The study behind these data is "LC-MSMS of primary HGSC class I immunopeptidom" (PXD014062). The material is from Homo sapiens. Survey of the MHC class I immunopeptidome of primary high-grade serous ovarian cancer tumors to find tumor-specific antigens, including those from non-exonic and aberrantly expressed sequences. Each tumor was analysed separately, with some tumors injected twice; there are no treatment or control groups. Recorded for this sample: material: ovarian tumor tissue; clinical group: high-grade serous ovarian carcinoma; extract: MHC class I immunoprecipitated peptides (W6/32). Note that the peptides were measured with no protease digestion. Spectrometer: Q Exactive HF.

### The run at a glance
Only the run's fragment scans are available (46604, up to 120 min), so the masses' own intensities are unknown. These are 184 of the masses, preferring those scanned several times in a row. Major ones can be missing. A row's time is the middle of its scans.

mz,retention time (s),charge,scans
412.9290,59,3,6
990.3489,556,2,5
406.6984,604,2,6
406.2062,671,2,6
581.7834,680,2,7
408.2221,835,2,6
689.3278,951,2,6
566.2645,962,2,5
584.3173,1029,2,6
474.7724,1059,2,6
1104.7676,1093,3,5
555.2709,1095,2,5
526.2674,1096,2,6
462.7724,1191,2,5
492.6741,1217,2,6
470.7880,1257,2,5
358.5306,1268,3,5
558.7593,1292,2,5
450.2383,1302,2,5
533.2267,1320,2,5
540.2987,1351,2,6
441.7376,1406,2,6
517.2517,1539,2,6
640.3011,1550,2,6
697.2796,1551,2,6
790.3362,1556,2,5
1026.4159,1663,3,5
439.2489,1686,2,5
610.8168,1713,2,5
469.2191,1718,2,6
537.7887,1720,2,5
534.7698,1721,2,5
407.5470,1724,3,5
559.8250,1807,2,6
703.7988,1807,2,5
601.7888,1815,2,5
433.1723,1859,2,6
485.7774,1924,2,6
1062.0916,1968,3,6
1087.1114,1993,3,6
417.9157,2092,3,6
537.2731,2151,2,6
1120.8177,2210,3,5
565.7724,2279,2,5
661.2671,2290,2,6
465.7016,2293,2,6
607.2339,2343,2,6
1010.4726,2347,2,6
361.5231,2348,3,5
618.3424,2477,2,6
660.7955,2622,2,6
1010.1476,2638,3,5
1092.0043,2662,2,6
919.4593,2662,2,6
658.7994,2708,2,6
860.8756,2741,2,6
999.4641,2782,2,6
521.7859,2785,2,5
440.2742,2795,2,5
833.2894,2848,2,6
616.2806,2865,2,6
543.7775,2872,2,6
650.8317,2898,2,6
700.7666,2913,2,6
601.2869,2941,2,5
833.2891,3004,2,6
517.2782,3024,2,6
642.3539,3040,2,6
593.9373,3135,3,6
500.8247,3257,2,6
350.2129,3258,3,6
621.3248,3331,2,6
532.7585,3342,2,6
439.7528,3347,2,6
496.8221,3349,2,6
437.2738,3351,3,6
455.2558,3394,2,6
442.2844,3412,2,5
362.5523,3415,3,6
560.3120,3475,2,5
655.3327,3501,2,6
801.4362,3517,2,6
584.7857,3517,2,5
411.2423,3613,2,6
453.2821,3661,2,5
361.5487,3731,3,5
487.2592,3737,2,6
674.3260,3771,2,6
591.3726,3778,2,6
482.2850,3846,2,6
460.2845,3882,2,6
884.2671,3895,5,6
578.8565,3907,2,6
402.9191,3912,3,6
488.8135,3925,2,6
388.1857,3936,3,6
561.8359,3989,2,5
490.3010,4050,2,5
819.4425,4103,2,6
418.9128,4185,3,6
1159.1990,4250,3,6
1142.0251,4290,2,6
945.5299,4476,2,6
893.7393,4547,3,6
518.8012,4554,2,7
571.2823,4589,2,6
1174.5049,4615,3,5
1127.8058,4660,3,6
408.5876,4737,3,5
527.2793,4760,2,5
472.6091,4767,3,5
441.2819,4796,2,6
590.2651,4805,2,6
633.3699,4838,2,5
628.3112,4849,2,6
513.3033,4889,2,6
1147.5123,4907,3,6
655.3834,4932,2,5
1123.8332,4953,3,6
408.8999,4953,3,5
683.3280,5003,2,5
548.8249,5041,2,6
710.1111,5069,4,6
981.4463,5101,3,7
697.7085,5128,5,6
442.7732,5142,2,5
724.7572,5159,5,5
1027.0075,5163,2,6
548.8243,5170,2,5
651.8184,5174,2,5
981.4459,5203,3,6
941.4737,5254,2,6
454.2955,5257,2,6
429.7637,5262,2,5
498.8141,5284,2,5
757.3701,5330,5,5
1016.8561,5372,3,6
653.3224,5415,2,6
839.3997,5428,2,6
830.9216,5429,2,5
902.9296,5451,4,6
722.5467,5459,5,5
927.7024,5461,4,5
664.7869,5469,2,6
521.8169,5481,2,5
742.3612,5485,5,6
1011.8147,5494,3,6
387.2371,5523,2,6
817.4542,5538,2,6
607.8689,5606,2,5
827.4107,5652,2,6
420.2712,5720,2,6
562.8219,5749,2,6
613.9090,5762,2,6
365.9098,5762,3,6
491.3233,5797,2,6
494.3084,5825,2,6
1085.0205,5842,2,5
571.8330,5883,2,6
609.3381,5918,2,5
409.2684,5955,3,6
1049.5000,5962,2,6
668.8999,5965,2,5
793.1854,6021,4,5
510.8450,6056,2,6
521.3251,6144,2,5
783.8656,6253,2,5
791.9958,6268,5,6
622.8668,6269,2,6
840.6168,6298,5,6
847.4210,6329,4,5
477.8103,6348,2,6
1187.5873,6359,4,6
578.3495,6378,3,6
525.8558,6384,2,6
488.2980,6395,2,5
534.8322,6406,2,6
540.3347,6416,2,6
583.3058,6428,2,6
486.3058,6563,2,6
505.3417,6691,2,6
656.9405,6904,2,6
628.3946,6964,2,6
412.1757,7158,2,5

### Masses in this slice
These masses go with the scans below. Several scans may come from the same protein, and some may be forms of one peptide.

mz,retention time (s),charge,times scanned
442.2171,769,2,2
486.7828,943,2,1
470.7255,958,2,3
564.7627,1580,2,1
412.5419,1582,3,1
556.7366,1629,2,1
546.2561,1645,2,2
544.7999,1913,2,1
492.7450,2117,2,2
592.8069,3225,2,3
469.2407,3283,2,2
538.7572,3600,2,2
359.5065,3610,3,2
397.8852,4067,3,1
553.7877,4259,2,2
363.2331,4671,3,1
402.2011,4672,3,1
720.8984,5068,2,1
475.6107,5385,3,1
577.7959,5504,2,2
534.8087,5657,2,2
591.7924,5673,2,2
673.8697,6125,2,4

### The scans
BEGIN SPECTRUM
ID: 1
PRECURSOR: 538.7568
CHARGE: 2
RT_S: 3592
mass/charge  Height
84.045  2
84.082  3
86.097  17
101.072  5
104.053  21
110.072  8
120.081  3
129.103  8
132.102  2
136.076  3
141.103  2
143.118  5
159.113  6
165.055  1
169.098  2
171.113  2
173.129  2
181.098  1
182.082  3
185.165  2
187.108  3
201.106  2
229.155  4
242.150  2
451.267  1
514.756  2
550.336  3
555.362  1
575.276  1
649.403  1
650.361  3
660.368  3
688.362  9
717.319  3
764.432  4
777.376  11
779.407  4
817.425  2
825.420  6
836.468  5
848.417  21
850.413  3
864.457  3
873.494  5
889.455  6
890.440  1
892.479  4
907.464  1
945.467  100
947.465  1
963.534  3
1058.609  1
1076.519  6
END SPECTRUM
Top candidate: MPASAADFGPL 85%
Source protein: Immediate early response gene 5-like protein (IER5L, Q5T953)
What each peak is: y10+ (945.467); immonium M (104.053); y9+ (848.417); immonium L/I (86.097); y8+ (777.376); y2+ (229.155); immonium F (120.081); y1+ (132.102); internal PA-CO (141.103); a2+ (201.106); internal PA (169.098)

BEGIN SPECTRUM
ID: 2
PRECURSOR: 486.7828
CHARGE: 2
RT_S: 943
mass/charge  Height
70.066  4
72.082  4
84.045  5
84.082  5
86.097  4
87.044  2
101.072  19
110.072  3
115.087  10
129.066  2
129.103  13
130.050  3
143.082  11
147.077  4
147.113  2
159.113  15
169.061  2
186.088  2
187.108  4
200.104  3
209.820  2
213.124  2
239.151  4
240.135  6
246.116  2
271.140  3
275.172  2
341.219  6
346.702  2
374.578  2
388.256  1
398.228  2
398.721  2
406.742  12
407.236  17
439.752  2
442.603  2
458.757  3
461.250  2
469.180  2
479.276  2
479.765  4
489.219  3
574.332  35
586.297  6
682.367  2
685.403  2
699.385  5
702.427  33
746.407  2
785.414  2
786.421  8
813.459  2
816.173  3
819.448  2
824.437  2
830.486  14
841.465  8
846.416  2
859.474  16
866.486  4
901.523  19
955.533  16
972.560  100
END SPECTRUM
Top candidate: AAQKGRTQL 99%
Source protein: Poly [ADP-ribose] polymerase tankyrase-2 (TNKS2, Q9H2K2) (or a close relative)
What each peak is: parent+ (972.560); y5+ (574.332); y6+ (702.427); y8+ (901.523); immonium Q (101.072); y7-NH3++ (407.236); y7+ (830.486); y7-H2O++ (406.742); b2+ (143.082); a2+ (115.087); b8+ (841.465); immonium Q-NH3 (84.045); immonium K-NH3 (84.082); immonium L/I (86.097); b3+ (271.140); y6-NH3+ (685.403); b8-NH3+ (824.437); y7-NH3+ (813.459)

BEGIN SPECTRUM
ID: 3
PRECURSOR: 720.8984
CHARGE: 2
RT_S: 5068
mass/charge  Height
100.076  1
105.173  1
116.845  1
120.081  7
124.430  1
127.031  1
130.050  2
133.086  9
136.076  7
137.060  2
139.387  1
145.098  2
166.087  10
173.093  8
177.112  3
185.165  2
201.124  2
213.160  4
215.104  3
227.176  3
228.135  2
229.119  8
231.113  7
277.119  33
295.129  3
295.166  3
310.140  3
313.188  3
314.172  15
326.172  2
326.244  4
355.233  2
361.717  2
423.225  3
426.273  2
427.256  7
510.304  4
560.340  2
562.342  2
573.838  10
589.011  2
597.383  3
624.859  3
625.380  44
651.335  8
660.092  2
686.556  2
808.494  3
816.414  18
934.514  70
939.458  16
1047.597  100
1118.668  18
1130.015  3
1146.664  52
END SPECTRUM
Top candidate: VLRQQPPDLVEF 99%
Source protein: cAMP-dependent protein kinase type II-alpha regulatory subunit (PRKAR2A, P13861)
What each peak is: b9+ (1047.597); b8+ (934.514); b10+ (1146.664); b5+ (625.380); y2-H2O+ (277.119); a10+ (1118.668); y7+ (816.414); b10++ (573.838); y1+ (166.087); internal DL (229.119); internal PPDLVE (651.335); immonium F (120.081); b2+ (213.160); internal PPD (310.140); a5+ (597.383); internal PPDL (423.225); y2+ (295.129); a2+ (185.165); internal PDL (326.172); internal DL-CO (201.124); b6++ (361.717)

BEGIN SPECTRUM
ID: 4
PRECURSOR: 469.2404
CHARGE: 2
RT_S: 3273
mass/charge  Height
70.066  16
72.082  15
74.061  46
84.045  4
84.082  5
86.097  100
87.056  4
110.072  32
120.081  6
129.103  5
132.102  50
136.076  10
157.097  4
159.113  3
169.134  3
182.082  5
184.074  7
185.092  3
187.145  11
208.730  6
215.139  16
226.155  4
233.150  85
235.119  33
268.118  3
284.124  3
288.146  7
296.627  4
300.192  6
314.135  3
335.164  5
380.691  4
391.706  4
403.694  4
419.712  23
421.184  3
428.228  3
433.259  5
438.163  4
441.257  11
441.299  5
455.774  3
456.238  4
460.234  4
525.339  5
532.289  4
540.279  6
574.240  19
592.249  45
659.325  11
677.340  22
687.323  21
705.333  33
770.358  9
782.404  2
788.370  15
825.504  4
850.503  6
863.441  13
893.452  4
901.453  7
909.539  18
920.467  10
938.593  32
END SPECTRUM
Top candidate: HPADNGLTL 99%
Source protein: Coiled-coil domain-containing protein 186 (CCDC186, Q7Z3E2)
What each peak is: immonium L/I (86.097); y2+ (233.150); y1+ (132.102); immonium T (74.061); b6+ (592.249); b7+ (705.333); b2+ (235.119); immonium H (110.072); a7+ (677.340); b7-H2O+ (687.323); b6-H2O+ (574.240); immonium P (70.066); y2-H2O+ (215.139); b8-H2O+ (788.370); b3-H2O+ (288.146); parent-H2O++ (460.234); immonium N (87.056); b8++ (403.694); b6++ (296.627); b4+ (421.184); internal PAD (284.124); b5++ (268.118); y8-H2O+ (782.404)

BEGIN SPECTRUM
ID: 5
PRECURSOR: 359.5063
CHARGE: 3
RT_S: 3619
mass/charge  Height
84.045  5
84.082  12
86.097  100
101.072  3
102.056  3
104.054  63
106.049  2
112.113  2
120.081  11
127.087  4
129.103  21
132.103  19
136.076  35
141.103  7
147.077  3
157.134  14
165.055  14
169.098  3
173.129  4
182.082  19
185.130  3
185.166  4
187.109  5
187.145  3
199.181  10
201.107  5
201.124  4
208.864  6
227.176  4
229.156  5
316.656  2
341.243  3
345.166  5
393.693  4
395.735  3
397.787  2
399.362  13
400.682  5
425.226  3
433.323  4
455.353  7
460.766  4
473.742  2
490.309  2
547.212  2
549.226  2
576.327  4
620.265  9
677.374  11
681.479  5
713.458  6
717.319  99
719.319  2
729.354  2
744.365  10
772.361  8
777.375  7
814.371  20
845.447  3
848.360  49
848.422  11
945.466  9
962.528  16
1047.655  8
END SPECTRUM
The same neutral mass as scan 1, at another charge and at about the same time. The peaks in common include that scan's y1+, y2+, y8+, y9+ and y10+.
Top candidate: MPASAADFGPL 65%
Source protein: Immediate early response gene 5-like protein (IER5L, Q5T953), if the peptide is right
What each peak is: immonium L/I (86.097); immonium M (104.054); b9+ (848.360); y1+ (132.103); y9+ (848.422); immonium F (120.081); y10+ (945.466); y8+ (777.375); a2+ (201.107); y2+ (229.156)

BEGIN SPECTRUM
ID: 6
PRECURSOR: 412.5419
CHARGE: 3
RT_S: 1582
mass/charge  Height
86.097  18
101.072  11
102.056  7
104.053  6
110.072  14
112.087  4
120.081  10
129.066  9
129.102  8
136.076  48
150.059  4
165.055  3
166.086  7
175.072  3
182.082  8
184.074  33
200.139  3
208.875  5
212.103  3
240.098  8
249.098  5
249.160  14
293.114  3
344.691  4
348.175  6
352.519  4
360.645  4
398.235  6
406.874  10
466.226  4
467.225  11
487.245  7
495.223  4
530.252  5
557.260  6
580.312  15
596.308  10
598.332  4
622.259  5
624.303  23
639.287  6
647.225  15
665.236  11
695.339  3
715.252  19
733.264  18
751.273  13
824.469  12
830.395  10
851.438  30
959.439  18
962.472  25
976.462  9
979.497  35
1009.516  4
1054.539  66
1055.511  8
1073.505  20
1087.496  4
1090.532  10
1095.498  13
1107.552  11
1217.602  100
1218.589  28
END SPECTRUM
Top candidate: QQQRDLREY 99%
Source protein: Ubiquitin carboxyl-terminal hydrolase 48 (USP48, Q86UV5)
What each peak is: b8+ (1054.539); immonium Y (136.076); y7+ (979.497); y6+ (851.438); y7-NH3+ (962.472); immonium L/I (86.097); y4+ (580.312); a1+ (101.072); y3+ (467.225); y8+ (1107.552); y8-NH3+ (1090.532); b2-NH3+ (240.098); y1+ (182.082); immonium E (102.056); y5++ (348.175); b5-NH3+ (639.287); immonium R-NH3 (112.087); y2-H2O+ (293.114); y5+ (695.339)

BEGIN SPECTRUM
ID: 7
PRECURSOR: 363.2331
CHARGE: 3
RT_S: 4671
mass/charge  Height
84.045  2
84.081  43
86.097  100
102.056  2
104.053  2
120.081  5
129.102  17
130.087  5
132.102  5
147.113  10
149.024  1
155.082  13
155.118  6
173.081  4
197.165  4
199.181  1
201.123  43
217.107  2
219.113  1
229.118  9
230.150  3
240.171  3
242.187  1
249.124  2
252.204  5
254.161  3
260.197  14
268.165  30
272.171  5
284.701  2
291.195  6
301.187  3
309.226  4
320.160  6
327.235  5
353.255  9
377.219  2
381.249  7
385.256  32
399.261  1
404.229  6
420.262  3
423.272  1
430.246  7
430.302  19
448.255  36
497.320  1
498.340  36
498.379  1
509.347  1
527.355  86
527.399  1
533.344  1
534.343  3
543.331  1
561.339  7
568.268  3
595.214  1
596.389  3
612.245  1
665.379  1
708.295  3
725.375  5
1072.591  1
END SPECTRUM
Top candidate: KTFALPGIIK 99%
Source protein: F-BAR domain only protein 2 (FCHO2, Q0JRZ9)
What each peak is: immonium L/I (86.097); y5+ (527.355); immonium K-NH3 (84.081); b4+ (448.255); internal LPG (268.165); y4+ (430.302); y1-H2O+ (129.102); y2+ (260.197); internal PG (155.082); y1+ (147.113); b5+ (561.339); b4-H2O+ (430.246); internal LPGI (381.249); internal TFA (320.160); immonium F (120.081); b5-H2O++ (272.171); y1-NH3+ (130.087); b2+ (230.150); a4+ (420.262); b3+ (377.219); internal TF (249.124); a5+ (533.344); b5-H2O+ (543.331); internal FA (219.113); y2-H2O+ (242.187)

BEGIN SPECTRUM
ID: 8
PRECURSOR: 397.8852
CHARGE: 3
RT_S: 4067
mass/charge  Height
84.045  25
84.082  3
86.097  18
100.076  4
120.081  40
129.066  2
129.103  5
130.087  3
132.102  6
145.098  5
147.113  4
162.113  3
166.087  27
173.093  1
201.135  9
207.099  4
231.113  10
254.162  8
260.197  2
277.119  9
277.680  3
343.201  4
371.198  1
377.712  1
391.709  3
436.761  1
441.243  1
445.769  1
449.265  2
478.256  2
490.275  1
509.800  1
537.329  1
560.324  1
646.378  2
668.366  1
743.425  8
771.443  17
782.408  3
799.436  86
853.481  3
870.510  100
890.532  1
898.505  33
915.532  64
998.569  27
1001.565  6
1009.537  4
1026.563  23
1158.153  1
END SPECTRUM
Top candidate: RQRLMNVQF 99%
Source protein: Centriolar and ciliogenesis-associated protein HYLS1 (HYLS1, Q96M11)
What each peak is: a7+ (870.510); b6+ (799.436); immonium F (120.081); b7+ (898.505); y1+ (166.087); a8+ (998.569); immonium Q-NH3 (84.045); b8+ (1026.563); immonium L/I (86.097); a6+ (771.443); y2-NH3+ (277.119); b5++ (343.201); b8-NH3+ (1009.537); b6-NH3+ (782.408); b6-NH3++ (391.709); b4++ (277.680); b4-NH3+ (537.329); b7-NH3++ (441.243); b5-NH3+ (668.366)

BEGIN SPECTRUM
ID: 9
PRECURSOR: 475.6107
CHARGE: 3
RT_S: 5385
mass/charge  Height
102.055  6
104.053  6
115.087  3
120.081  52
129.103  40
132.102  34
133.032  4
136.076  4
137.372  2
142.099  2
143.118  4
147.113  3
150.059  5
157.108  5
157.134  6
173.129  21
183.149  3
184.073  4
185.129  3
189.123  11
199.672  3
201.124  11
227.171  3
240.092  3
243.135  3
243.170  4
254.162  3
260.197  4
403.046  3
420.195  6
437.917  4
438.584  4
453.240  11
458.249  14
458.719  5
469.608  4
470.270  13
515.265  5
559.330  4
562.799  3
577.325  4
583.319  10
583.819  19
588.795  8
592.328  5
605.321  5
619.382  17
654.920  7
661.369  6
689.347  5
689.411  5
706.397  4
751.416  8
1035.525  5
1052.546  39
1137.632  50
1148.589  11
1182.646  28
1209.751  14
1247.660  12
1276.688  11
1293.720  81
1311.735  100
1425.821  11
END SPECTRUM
Top candidate: RPFGFSGRFLKL 98%
Source protein: tRNA (guanine(37)-N(1))-methyltransferase (TRMT5, Q32P41)
What each peak is: b11+ (1293.720); immonium F (120.081); b9+ (1052.546); y1+ (132.102); b4+ (458.249); b8++ (453.240); b11-NH3+ (1276.688); b10++ (583.319); b5+ (605.321); b9-NH3+ (1035.525); parent-H2O+++ (469.608); y2+ (260.197); y10-H2O++ (577.325); y2-NH3+ (243.170); b2+ (254.162)

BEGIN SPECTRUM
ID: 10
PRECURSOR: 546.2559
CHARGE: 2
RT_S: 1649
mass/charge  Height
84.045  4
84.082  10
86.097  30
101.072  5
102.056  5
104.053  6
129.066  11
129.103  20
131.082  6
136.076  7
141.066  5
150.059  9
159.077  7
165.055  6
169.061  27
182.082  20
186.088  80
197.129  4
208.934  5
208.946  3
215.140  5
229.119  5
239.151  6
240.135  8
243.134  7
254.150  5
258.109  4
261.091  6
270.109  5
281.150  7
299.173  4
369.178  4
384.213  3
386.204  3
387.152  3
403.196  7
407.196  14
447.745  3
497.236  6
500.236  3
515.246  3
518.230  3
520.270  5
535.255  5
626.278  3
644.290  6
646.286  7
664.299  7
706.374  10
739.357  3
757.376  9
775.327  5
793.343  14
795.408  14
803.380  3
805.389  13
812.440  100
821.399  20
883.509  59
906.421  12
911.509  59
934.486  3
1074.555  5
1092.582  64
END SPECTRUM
Top candidate: GQIEEQKEM 99%
Source protein: Pre-mRNA-processing factor 6 (PRPF6, O94906)
What each peak is: b2+ (186.088); immonium L/I (86.097); b2-NH3+ (169.061); y3+ (407.196); y6+ (793.343); b7-H2O+ (795.408); y7+ (906.421); immonium K-NH3 (84.082); y1+ (150.059); y5+ (664.299); y5-H2O+ (646.286); y2-H2O+ (261.091); immonium M (104.053); immonium E (102.056); y4+ (535.255); y6-H2O+ (775.327); immonium Q (101.072); b3+ (299.173); immonium E-H2O (84.045); internal QIEE (500.236); y4-NH3+ (518.230); internal EQK (386.204); internal EEQK (515.246); internal EEQ (387.152)

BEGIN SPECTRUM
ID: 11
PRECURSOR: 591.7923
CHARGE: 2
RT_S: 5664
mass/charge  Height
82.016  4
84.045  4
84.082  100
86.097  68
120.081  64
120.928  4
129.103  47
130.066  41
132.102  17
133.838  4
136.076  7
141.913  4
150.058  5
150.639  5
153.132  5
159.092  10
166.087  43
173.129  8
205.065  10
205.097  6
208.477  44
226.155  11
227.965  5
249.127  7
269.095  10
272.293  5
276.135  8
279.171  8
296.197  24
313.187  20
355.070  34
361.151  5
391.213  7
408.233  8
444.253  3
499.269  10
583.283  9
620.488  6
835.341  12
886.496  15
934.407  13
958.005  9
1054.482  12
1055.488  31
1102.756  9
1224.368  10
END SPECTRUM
Top candidate: KPSKWWTCF 95%
Source protein: Actin-related protein 2/3 complex subunit 3 (ARPC3, O15145)
What each peak is: immonium K-NH3 (84.082); immonium F (120.081); y1+ (166.087); b3+ (313.187); y8+ (1054.482); b2+ (226.155); y2+ (269.095); immonium W (159.092); internal PSKW (499.269); parent-NH3++ (583.283)

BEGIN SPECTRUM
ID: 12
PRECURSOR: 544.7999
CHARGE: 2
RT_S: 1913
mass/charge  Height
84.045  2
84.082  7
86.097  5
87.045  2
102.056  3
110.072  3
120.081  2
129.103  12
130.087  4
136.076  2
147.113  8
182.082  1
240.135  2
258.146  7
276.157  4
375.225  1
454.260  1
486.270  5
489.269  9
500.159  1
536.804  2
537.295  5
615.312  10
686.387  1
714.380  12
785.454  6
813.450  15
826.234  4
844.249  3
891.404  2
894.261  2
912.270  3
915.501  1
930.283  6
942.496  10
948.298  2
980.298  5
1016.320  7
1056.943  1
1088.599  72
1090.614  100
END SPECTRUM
Top candidate: RTIDEVVEK 99%
Source protein: Presequence protease, mitochondrial (PITRM1, Q5JRX3)
What each peak is: parent+ (1088.599); b7+ (813.450); y1-H2O+ (129.103); b6+ (714.380); b5+ (615.312); b8+ (942.496); y1+ (147.113); immonium K-NH3 (84.082); y2-H2O+ (258.146); a7+ (785.454); immonium L/I (86.097); b4+ (486.270); y2+ (276.157); y1-NH3+ (130.087); immonium E (102.056); immonium E-H2O (84.045); a6+ (686.387); y3+ (375.225)

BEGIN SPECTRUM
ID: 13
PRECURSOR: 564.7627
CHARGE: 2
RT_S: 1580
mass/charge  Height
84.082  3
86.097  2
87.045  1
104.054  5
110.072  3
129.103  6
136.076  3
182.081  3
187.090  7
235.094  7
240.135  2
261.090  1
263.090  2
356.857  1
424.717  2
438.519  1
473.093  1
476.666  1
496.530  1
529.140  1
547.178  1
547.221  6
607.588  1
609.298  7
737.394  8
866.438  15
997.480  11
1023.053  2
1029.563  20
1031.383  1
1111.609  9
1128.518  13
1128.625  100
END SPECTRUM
Top candidate: MMEKAREAY 99%
Source protein: Pre-mRNA-processing factor 6 (PRPF6, O94906)
What each peak is: y7+ (866.438); parent+ (1128.518); y8+ (997.480); y6+ (737.394); y5+ (609.298); a2+ (235.094); immonium M (104.054); immonium Y (136.076); y1+ (182.081); immonium K-NH3 (84.082); y7-H2O++ (424.717); b2+ (263.090)

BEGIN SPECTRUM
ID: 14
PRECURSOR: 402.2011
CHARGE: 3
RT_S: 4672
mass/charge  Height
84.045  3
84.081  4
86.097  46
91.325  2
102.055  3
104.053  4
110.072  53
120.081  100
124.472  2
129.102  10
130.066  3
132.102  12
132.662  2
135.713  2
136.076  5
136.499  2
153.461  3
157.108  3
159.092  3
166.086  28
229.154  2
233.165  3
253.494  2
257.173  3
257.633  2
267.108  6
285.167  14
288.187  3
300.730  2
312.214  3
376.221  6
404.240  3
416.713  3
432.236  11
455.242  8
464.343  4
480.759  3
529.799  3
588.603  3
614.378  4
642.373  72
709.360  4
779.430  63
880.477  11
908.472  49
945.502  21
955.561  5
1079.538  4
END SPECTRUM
Top candidate: RQFPLHEMF 99%
Source protein: Carabin (TBC1D10C, Q8IV04)
What each peak is: immonium F (120.081); b5+ (642.373); b6+ (779.430); immonium H (110.072); b7+ (908.472); immonium L/I (86.097); y1+ (166.086); b2+ (285.167); a7+ (880.477); b3+ (432.236); internal HE (267.108); a5+ (614.378); immonium M (104.053); immonium E (102.055); a2+ (257.173); immonium E-H2O (84.045); a3+ (404.240)

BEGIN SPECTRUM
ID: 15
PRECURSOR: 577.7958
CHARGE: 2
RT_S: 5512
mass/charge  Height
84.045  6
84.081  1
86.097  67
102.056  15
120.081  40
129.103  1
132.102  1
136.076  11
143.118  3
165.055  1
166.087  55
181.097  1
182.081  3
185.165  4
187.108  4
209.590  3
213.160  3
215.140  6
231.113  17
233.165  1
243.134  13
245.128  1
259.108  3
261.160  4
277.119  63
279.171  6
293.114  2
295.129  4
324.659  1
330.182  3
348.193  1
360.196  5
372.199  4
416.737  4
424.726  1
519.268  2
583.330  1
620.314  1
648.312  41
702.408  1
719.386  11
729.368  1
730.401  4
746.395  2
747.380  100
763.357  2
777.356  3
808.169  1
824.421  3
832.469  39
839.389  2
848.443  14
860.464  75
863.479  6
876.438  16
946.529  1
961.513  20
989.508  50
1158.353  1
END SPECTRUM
Top candidate: SQRFEVIEF 99%
Source protein: Receptor-type tyrosine-protein phosphatase F (PTPRF, P10586)
What each peak is: b6+ (747.380); b7+ (860.464); immonium L/I (86.097); y2-H2O+ (277.119); y1+ (166.087); b8+ (989.508); b5+ (648.312); immonium F (120.081); a7+ (832.469); a8+ (961.513); immonium E (102.056); internal IE (243.134); a6+ (719.386); immonium E-H2O (84.045); internal IE-CO (215.140); y2+ (295.129); b3+ (372.199); internal VI-CO (185.165); internal VI (213.160); b4+ (519.268); a5+ (620.314); b5++ (324.659); b6-H2O+ (729.368)

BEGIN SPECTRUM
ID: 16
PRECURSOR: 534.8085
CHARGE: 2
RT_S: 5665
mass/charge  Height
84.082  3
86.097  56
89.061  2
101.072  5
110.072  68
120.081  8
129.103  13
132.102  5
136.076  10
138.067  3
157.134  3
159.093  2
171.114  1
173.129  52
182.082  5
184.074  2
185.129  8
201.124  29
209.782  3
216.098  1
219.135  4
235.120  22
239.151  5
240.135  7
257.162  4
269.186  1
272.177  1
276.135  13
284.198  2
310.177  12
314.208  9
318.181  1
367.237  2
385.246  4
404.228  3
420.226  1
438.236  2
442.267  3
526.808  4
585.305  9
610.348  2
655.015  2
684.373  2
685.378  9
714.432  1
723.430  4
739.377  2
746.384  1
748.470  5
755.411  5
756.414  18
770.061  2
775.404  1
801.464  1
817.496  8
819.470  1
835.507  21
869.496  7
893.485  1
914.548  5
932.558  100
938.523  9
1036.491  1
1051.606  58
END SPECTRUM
Top candidate: SLIAVFQKY 99%
Source protein: Protein S100-A11 (S100A11, P31949)
What each peak is: immonium L/I (86.097); a2+ (173.129); b2+ (201.124); y2+ (310.177); immonium Y (136.076); y4+ (585.305); b3+ (314.208); immonium F (120.081); y6+ (755.411); immonium Q (101.072); y1+ (182.082); b4+ (385.246); internal FQK (404.228); immonium K-NH3 (84.082); b4-H2O+ (367.237); y5+ (684.373); y3+ (438.236); internal IAV (284.198); internal AVF (318.181); y3-H2O+ (420.226)

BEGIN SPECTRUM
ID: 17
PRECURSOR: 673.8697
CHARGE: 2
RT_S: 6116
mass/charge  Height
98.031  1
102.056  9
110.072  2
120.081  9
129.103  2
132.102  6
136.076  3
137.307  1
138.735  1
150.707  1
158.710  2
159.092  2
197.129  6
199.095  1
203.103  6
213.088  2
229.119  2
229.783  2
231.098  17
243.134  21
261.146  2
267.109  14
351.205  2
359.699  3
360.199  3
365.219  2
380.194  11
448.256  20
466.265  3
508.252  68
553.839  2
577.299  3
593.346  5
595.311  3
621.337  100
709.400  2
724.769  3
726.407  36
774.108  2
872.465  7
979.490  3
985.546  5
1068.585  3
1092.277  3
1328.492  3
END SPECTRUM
Top candidate: [Acetyl]-SHIQIPPGLTEL 99%
Source protein: cAMP-dependent protein kinase type II-alpha regulatory subunit (PRKAR2A, P13861)
What each peak is: b5+ (621.337); b4+ (508.252); y7+ (726.407); y2-H2O+ (243.134); internal TE (231.098); b2+ (267.109); b3+ (380.194); a1+ (102.056); b8+ (872.465); internal TE-CO (203.103); y1+ (132.102); b9+ (985.546); a5+ (593.346); internal PPGLTE (595.311); internal PPGLT (466.265); b10-H2O+ (1068.585); b6++ (359.699); immonium H (110.072); internal IPPG (365.219); y2+ (261.146); internal TE-H2O (213.088)

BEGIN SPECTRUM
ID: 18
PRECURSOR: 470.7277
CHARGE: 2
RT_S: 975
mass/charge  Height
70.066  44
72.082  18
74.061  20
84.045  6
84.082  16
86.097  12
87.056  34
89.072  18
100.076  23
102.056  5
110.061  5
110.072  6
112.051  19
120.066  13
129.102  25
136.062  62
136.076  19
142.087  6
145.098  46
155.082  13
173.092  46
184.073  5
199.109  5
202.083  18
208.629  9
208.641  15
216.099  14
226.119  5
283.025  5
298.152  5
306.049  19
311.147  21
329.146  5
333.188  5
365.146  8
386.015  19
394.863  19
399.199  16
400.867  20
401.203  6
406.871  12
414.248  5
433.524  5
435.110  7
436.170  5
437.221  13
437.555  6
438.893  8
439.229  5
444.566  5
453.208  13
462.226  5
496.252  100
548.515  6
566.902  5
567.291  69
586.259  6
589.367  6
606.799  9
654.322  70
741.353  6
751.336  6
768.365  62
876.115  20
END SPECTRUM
Top candidate: ATNSAGTRY 99%
Source protein: Receptor-type tyrosine-protein phosphatase F (PTPRF, P10586) (or a close relative)
What each peak is: y4+ (496.252); y6+ (654.322); y5+ (567.291); y7+ (768.365); b2+ (173.092); a2+ (145.098); immonium N (87.056); immonium T (74.061); immonium Y (136.076); internal SAG (216.099); b2-H2O+ (155.082); y7-NH3+ (751.336); y3+ (439.229)

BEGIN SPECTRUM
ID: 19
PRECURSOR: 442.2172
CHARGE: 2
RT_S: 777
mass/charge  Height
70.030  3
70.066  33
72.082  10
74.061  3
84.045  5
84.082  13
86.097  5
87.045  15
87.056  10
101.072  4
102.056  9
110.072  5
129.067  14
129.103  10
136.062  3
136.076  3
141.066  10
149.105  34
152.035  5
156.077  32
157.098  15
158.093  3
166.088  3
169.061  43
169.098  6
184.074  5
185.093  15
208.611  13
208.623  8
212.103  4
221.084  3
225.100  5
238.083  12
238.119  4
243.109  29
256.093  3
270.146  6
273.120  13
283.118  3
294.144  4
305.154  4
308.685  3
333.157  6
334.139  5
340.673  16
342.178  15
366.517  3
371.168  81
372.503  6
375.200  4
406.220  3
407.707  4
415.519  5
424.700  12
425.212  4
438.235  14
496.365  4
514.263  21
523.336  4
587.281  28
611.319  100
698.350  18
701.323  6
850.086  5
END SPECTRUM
Top candidate: GQSPATVSH 99%
Source protein: Dihydropyrimidine dehydrogenase [NADP(+)] (DPYD, Q12882)
What each peak is: y6+ (611.319); b2-NH3+ (169.061); immonium P (70.066); y1+ (156.077); y2+ (243.109); y5+ (514.263); y7+ (698.350); y7-H2O++ (340.673); internal SP-CO (157.098); internal SP (185.093); y3+ (342.178); b3+ (273.120); immonium V (72.082); internal PAT (270.146); internal PA (169.098); immonium Q-NH3 (84.045); immonium H (110.072); y2-H2O+ (225.100); immonium Q (101.072); y4-H2O+ (425.212); immonium T (74.061); b3-NH3+ (256.093); a2+ (158.093)

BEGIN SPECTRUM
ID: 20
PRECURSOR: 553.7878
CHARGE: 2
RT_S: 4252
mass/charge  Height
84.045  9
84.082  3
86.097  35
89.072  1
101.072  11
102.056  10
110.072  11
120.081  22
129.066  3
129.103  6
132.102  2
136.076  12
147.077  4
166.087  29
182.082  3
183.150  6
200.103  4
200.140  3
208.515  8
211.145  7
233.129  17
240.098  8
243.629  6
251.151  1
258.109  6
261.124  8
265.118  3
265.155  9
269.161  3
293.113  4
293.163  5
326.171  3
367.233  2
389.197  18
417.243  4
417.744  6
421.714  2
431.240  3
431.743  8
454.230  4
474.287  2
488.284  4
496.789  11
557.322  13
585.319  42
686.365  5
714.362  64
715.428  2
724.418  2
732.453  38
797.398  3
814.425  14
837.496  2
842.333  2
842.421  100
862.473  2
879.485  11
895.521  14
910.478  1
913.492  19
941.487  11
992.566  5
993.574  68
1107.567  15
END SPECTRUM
Top candidate: RTMPVEQVF 99%
Source protein: Receptor-type tyrosine-protein phosphatase F (PTPRF, P10586)
What each peak is: b7+ (842.421); b6+ (714.362); b5+ (585.319); y1+ (166.087); immonium F (120.081); a8+ (913.492); b3+ (389.197); a7+ (814.425); a5+ (557.322); immonium Q (101.072); b8+ (941.487); immonium E (102.056); y2+ (265.155); immonium E-H2O (84.045); internal EQ-H2O (240.098); b4++ (243.629); internal EQ (258.109); b5++ (293.163); a6+ (686.365); internal PVEQ (454.230); internal PVE (326.171); b7++ (421.714)

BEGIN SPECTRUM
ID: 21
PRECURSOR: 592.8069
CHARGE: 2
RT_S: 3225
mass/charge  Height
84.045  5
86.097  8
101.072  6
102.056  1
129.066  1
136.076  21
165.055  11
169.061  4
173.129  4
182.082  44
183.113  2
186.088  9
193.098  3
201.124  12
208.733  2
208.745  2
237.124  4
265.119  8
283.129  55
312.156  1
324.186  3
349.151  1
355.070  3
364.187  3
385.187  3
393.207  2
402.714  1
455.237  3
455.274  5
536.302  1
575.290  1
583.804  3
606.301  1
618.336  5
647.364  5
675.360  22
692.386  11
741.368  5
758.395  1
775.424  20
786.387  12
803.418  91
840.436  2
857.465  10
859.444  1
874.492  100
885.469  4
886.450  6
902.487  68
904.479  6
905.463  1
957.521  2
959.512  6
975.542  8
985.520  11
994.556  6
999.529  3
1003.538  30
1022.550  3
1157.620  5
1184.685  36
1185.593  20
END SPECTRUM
Top candidate: GQIRGYQVTY 99%
Source protein: Receptor-type tyrosine-protein phosphatase F (PTPRF, P10586)
What each peak is: a8+ (874.492); b7+ (803.418); b8+ (902.487); y2+ (283.129); y1+ (182.082); b9+ (1003.538); b6+ (675.360); immonium Y (136.076); a7+ (775.424); internal VT (201.124); b7-NH3+ (786.387); b9-H2O+ (985.520); b2+ (186.088); y2-H2O+ (265.119); a9+ (975.542); immonium L/I (86.097); immonium Q (101.072); y7+ (886.450); a6+ (647.364); immonium Q-NH3 (84.045); b4+ (455.274); internal VT-CO (173.129); b2-NH3+ (169.061); y3-H2O+ (364.187); parent-H2O++ (583.804); y8+ (999.529); b7-H2O++ (393.207); internal VT-H2O (183.113); internal GYQ (349.151)

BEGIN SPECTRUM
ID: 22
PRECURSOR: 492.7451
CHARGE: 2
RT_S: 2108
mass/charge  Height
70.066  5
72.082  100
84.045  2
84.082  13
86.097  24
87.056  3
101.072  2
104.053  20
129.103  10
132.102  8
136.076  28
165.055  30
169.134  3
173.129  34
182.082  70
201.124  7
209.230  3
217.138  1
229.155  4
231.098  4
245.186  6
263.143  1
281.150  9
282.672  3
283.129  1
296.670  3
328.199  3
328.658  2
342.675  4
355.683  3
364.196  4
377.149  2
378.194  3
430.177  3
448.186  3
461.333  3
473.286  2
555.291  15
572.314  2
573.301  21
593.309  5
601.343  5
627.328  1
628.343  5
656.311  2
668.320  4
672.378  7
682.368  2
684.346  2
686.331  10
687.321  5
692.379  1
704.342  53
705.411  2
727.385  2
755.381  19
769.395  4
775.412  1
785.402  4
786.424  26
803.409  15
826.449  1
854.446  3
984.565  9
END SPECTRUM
Top candidate: KQASGTMVY 99%
Source protein: Myeloid cell nuclear differentiation antigen (MNDA, P41218)
What each peak is: immonium V (72.082); y1+ (182.082); b7+ (704.342); immonium Y (136.076); b6+ (573.301); immonium M (104.053); b6-H2O+ (555.291); b8+ (803.409); immonium K-NH3 (84.082); b7-H2O+ (686.331); y2+ (281.150); b7-NH3+ (687.321); b8-H2O+ (785.402); b3+ (328.199); internal SGTM (377.149); immonium Q (101.072); immonium Q-NH3 (84.045); a8+ (775.412)

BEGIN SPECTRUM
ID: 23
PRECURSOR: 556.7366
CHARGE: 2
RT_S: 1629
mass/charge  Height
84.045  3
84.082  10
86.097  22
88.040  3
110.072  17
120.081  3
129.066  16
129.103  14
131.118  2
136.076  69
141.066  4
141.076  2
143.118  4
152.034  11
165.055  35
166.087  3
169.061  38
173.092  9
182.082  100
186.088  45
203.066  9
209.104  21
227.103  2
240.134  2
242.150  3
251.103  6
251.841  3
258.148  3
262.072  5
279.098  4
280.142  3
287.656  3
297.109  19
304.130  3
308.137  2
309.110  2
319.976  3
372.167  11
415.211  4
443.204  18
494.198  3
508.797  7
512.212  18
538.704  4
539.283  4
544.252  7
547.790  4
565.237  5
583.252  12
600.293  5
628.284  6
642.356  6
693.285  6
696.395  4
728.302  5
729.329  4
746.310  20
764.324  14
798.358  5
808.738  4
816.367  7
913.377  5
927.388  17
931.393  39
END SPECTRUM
Top candidate: GQYAHATSDY 99%
Source protein: Prickle-like protein 1 (PRICKLE1, Q96MT3)
What each peak is: y1+ (182.082); immonium Y (136.076); b2+ (186.088); b9+ (931.393); b2-NH3+ (169.061); internal AH (209.104); y7-H2O+ (746.310); y2+ (297.109); internal YAHA (443.204); y8+ (927.388); immonium H (110.072); y7+ (764.324); internal YAH (372.167); internal SD (203.066); internal AT (173.092); b8+ (816.367); y6+ (693.285); b6+ (628.284); a6+ (600.293); b9-H2O+ (913.377); b8-H2O+ (798.358); b7+ (729.329); y2-H2O+ (279.098); internal AHA (280.142); immonium Q-NH3 (84.045); immonium D (88.040)

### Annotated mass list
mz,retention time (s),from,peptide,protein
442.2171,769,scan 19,GQSPATVSH,DPYD
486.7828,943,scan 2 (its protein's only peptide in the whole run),AAQKGRTQL,TNKS2 (or a close relative) (rests on one peptide)
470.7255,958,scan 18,ATNSAGTRY,PTPRF (or a close relative)
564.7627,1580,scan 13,MMEKAREAY,PRPF6
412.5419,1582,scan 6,QQQRDLREY,USP48
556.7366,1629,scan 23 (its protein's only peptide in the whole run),GQYAHATSDY,PRICKLE1 (rests on one peptide)
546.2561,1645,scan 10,GQIEEQKEM,PRPF6
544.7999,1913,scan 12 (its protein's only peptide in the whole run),RTIDEVVEK,PITRM1 (rests on one peptide)
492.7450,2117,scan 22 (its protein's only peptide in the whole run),KQASGTMVY,MNDA (rests on one peptide)
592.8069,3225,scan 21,GQIRGYQVTY,PTPRF
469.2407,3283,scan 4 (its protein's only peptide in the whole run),HPADNGLTL,CCDC186 (rests on one peptide)
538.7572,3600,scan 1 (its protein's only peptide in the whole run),MPASAADFGPL,IER5L (rests on one peptide)
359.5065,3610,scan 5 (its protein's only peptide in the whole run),MPASAADFGPL (uncertain),"IER5L, if the peptide is right (rests on one peptide)"
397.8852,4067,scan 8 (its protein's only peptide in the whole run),RQRLMNVQF,HYLS1 (rests on one peptide)
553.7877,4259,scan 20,RTMPVEQVF,PTPRF
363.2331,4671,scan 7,KTFALPGIIK,FCHO2
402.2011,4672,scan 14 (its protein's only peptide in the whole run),RQFPLHEMF,TBC1D10C (rests on one peptide)
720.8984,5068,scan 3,VLRQQPPDLVEF,PRKAR2A
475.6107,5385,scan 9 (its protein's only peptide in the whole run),RPFGFSGRFLKL,TRMT5 (rests on one peptide)
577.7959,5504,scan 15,SQRFEVIEF,PTPRF
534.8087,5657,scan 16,SLIAVFQKY,S100A11
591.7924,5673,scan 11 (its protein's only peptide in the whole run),KPSKWWTCF,ARPC3 (rests on one peptide)
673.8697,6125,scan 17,[Acetyl]-SHIQIPPGLTEL,PRKAR2A

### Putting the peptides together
- Scans 3 and 17: 2 peptides of cAMP-dependent protein kinase type II-alpha regulatory subunit (PRKAR2A, P13861). These scans cover residues 2-13 and 21-32 of its 404 residues.
- Scans 10 and 13: 2 peptides of Pre-mRNA-processing factor 6 (PRPF6, O94906). These scans cover residues 716-732 of its 941 residues.
- Scans 15, 18, 20 and 21: 4 peptides of Receptor-type tyrosine-protein phosphatase F (PTPRF, P10586). These scans cover residues 75-83, 209-217, 739-748 and 1006-1014 of its 1907 residues. 1 of the peptides could also come from a close relative.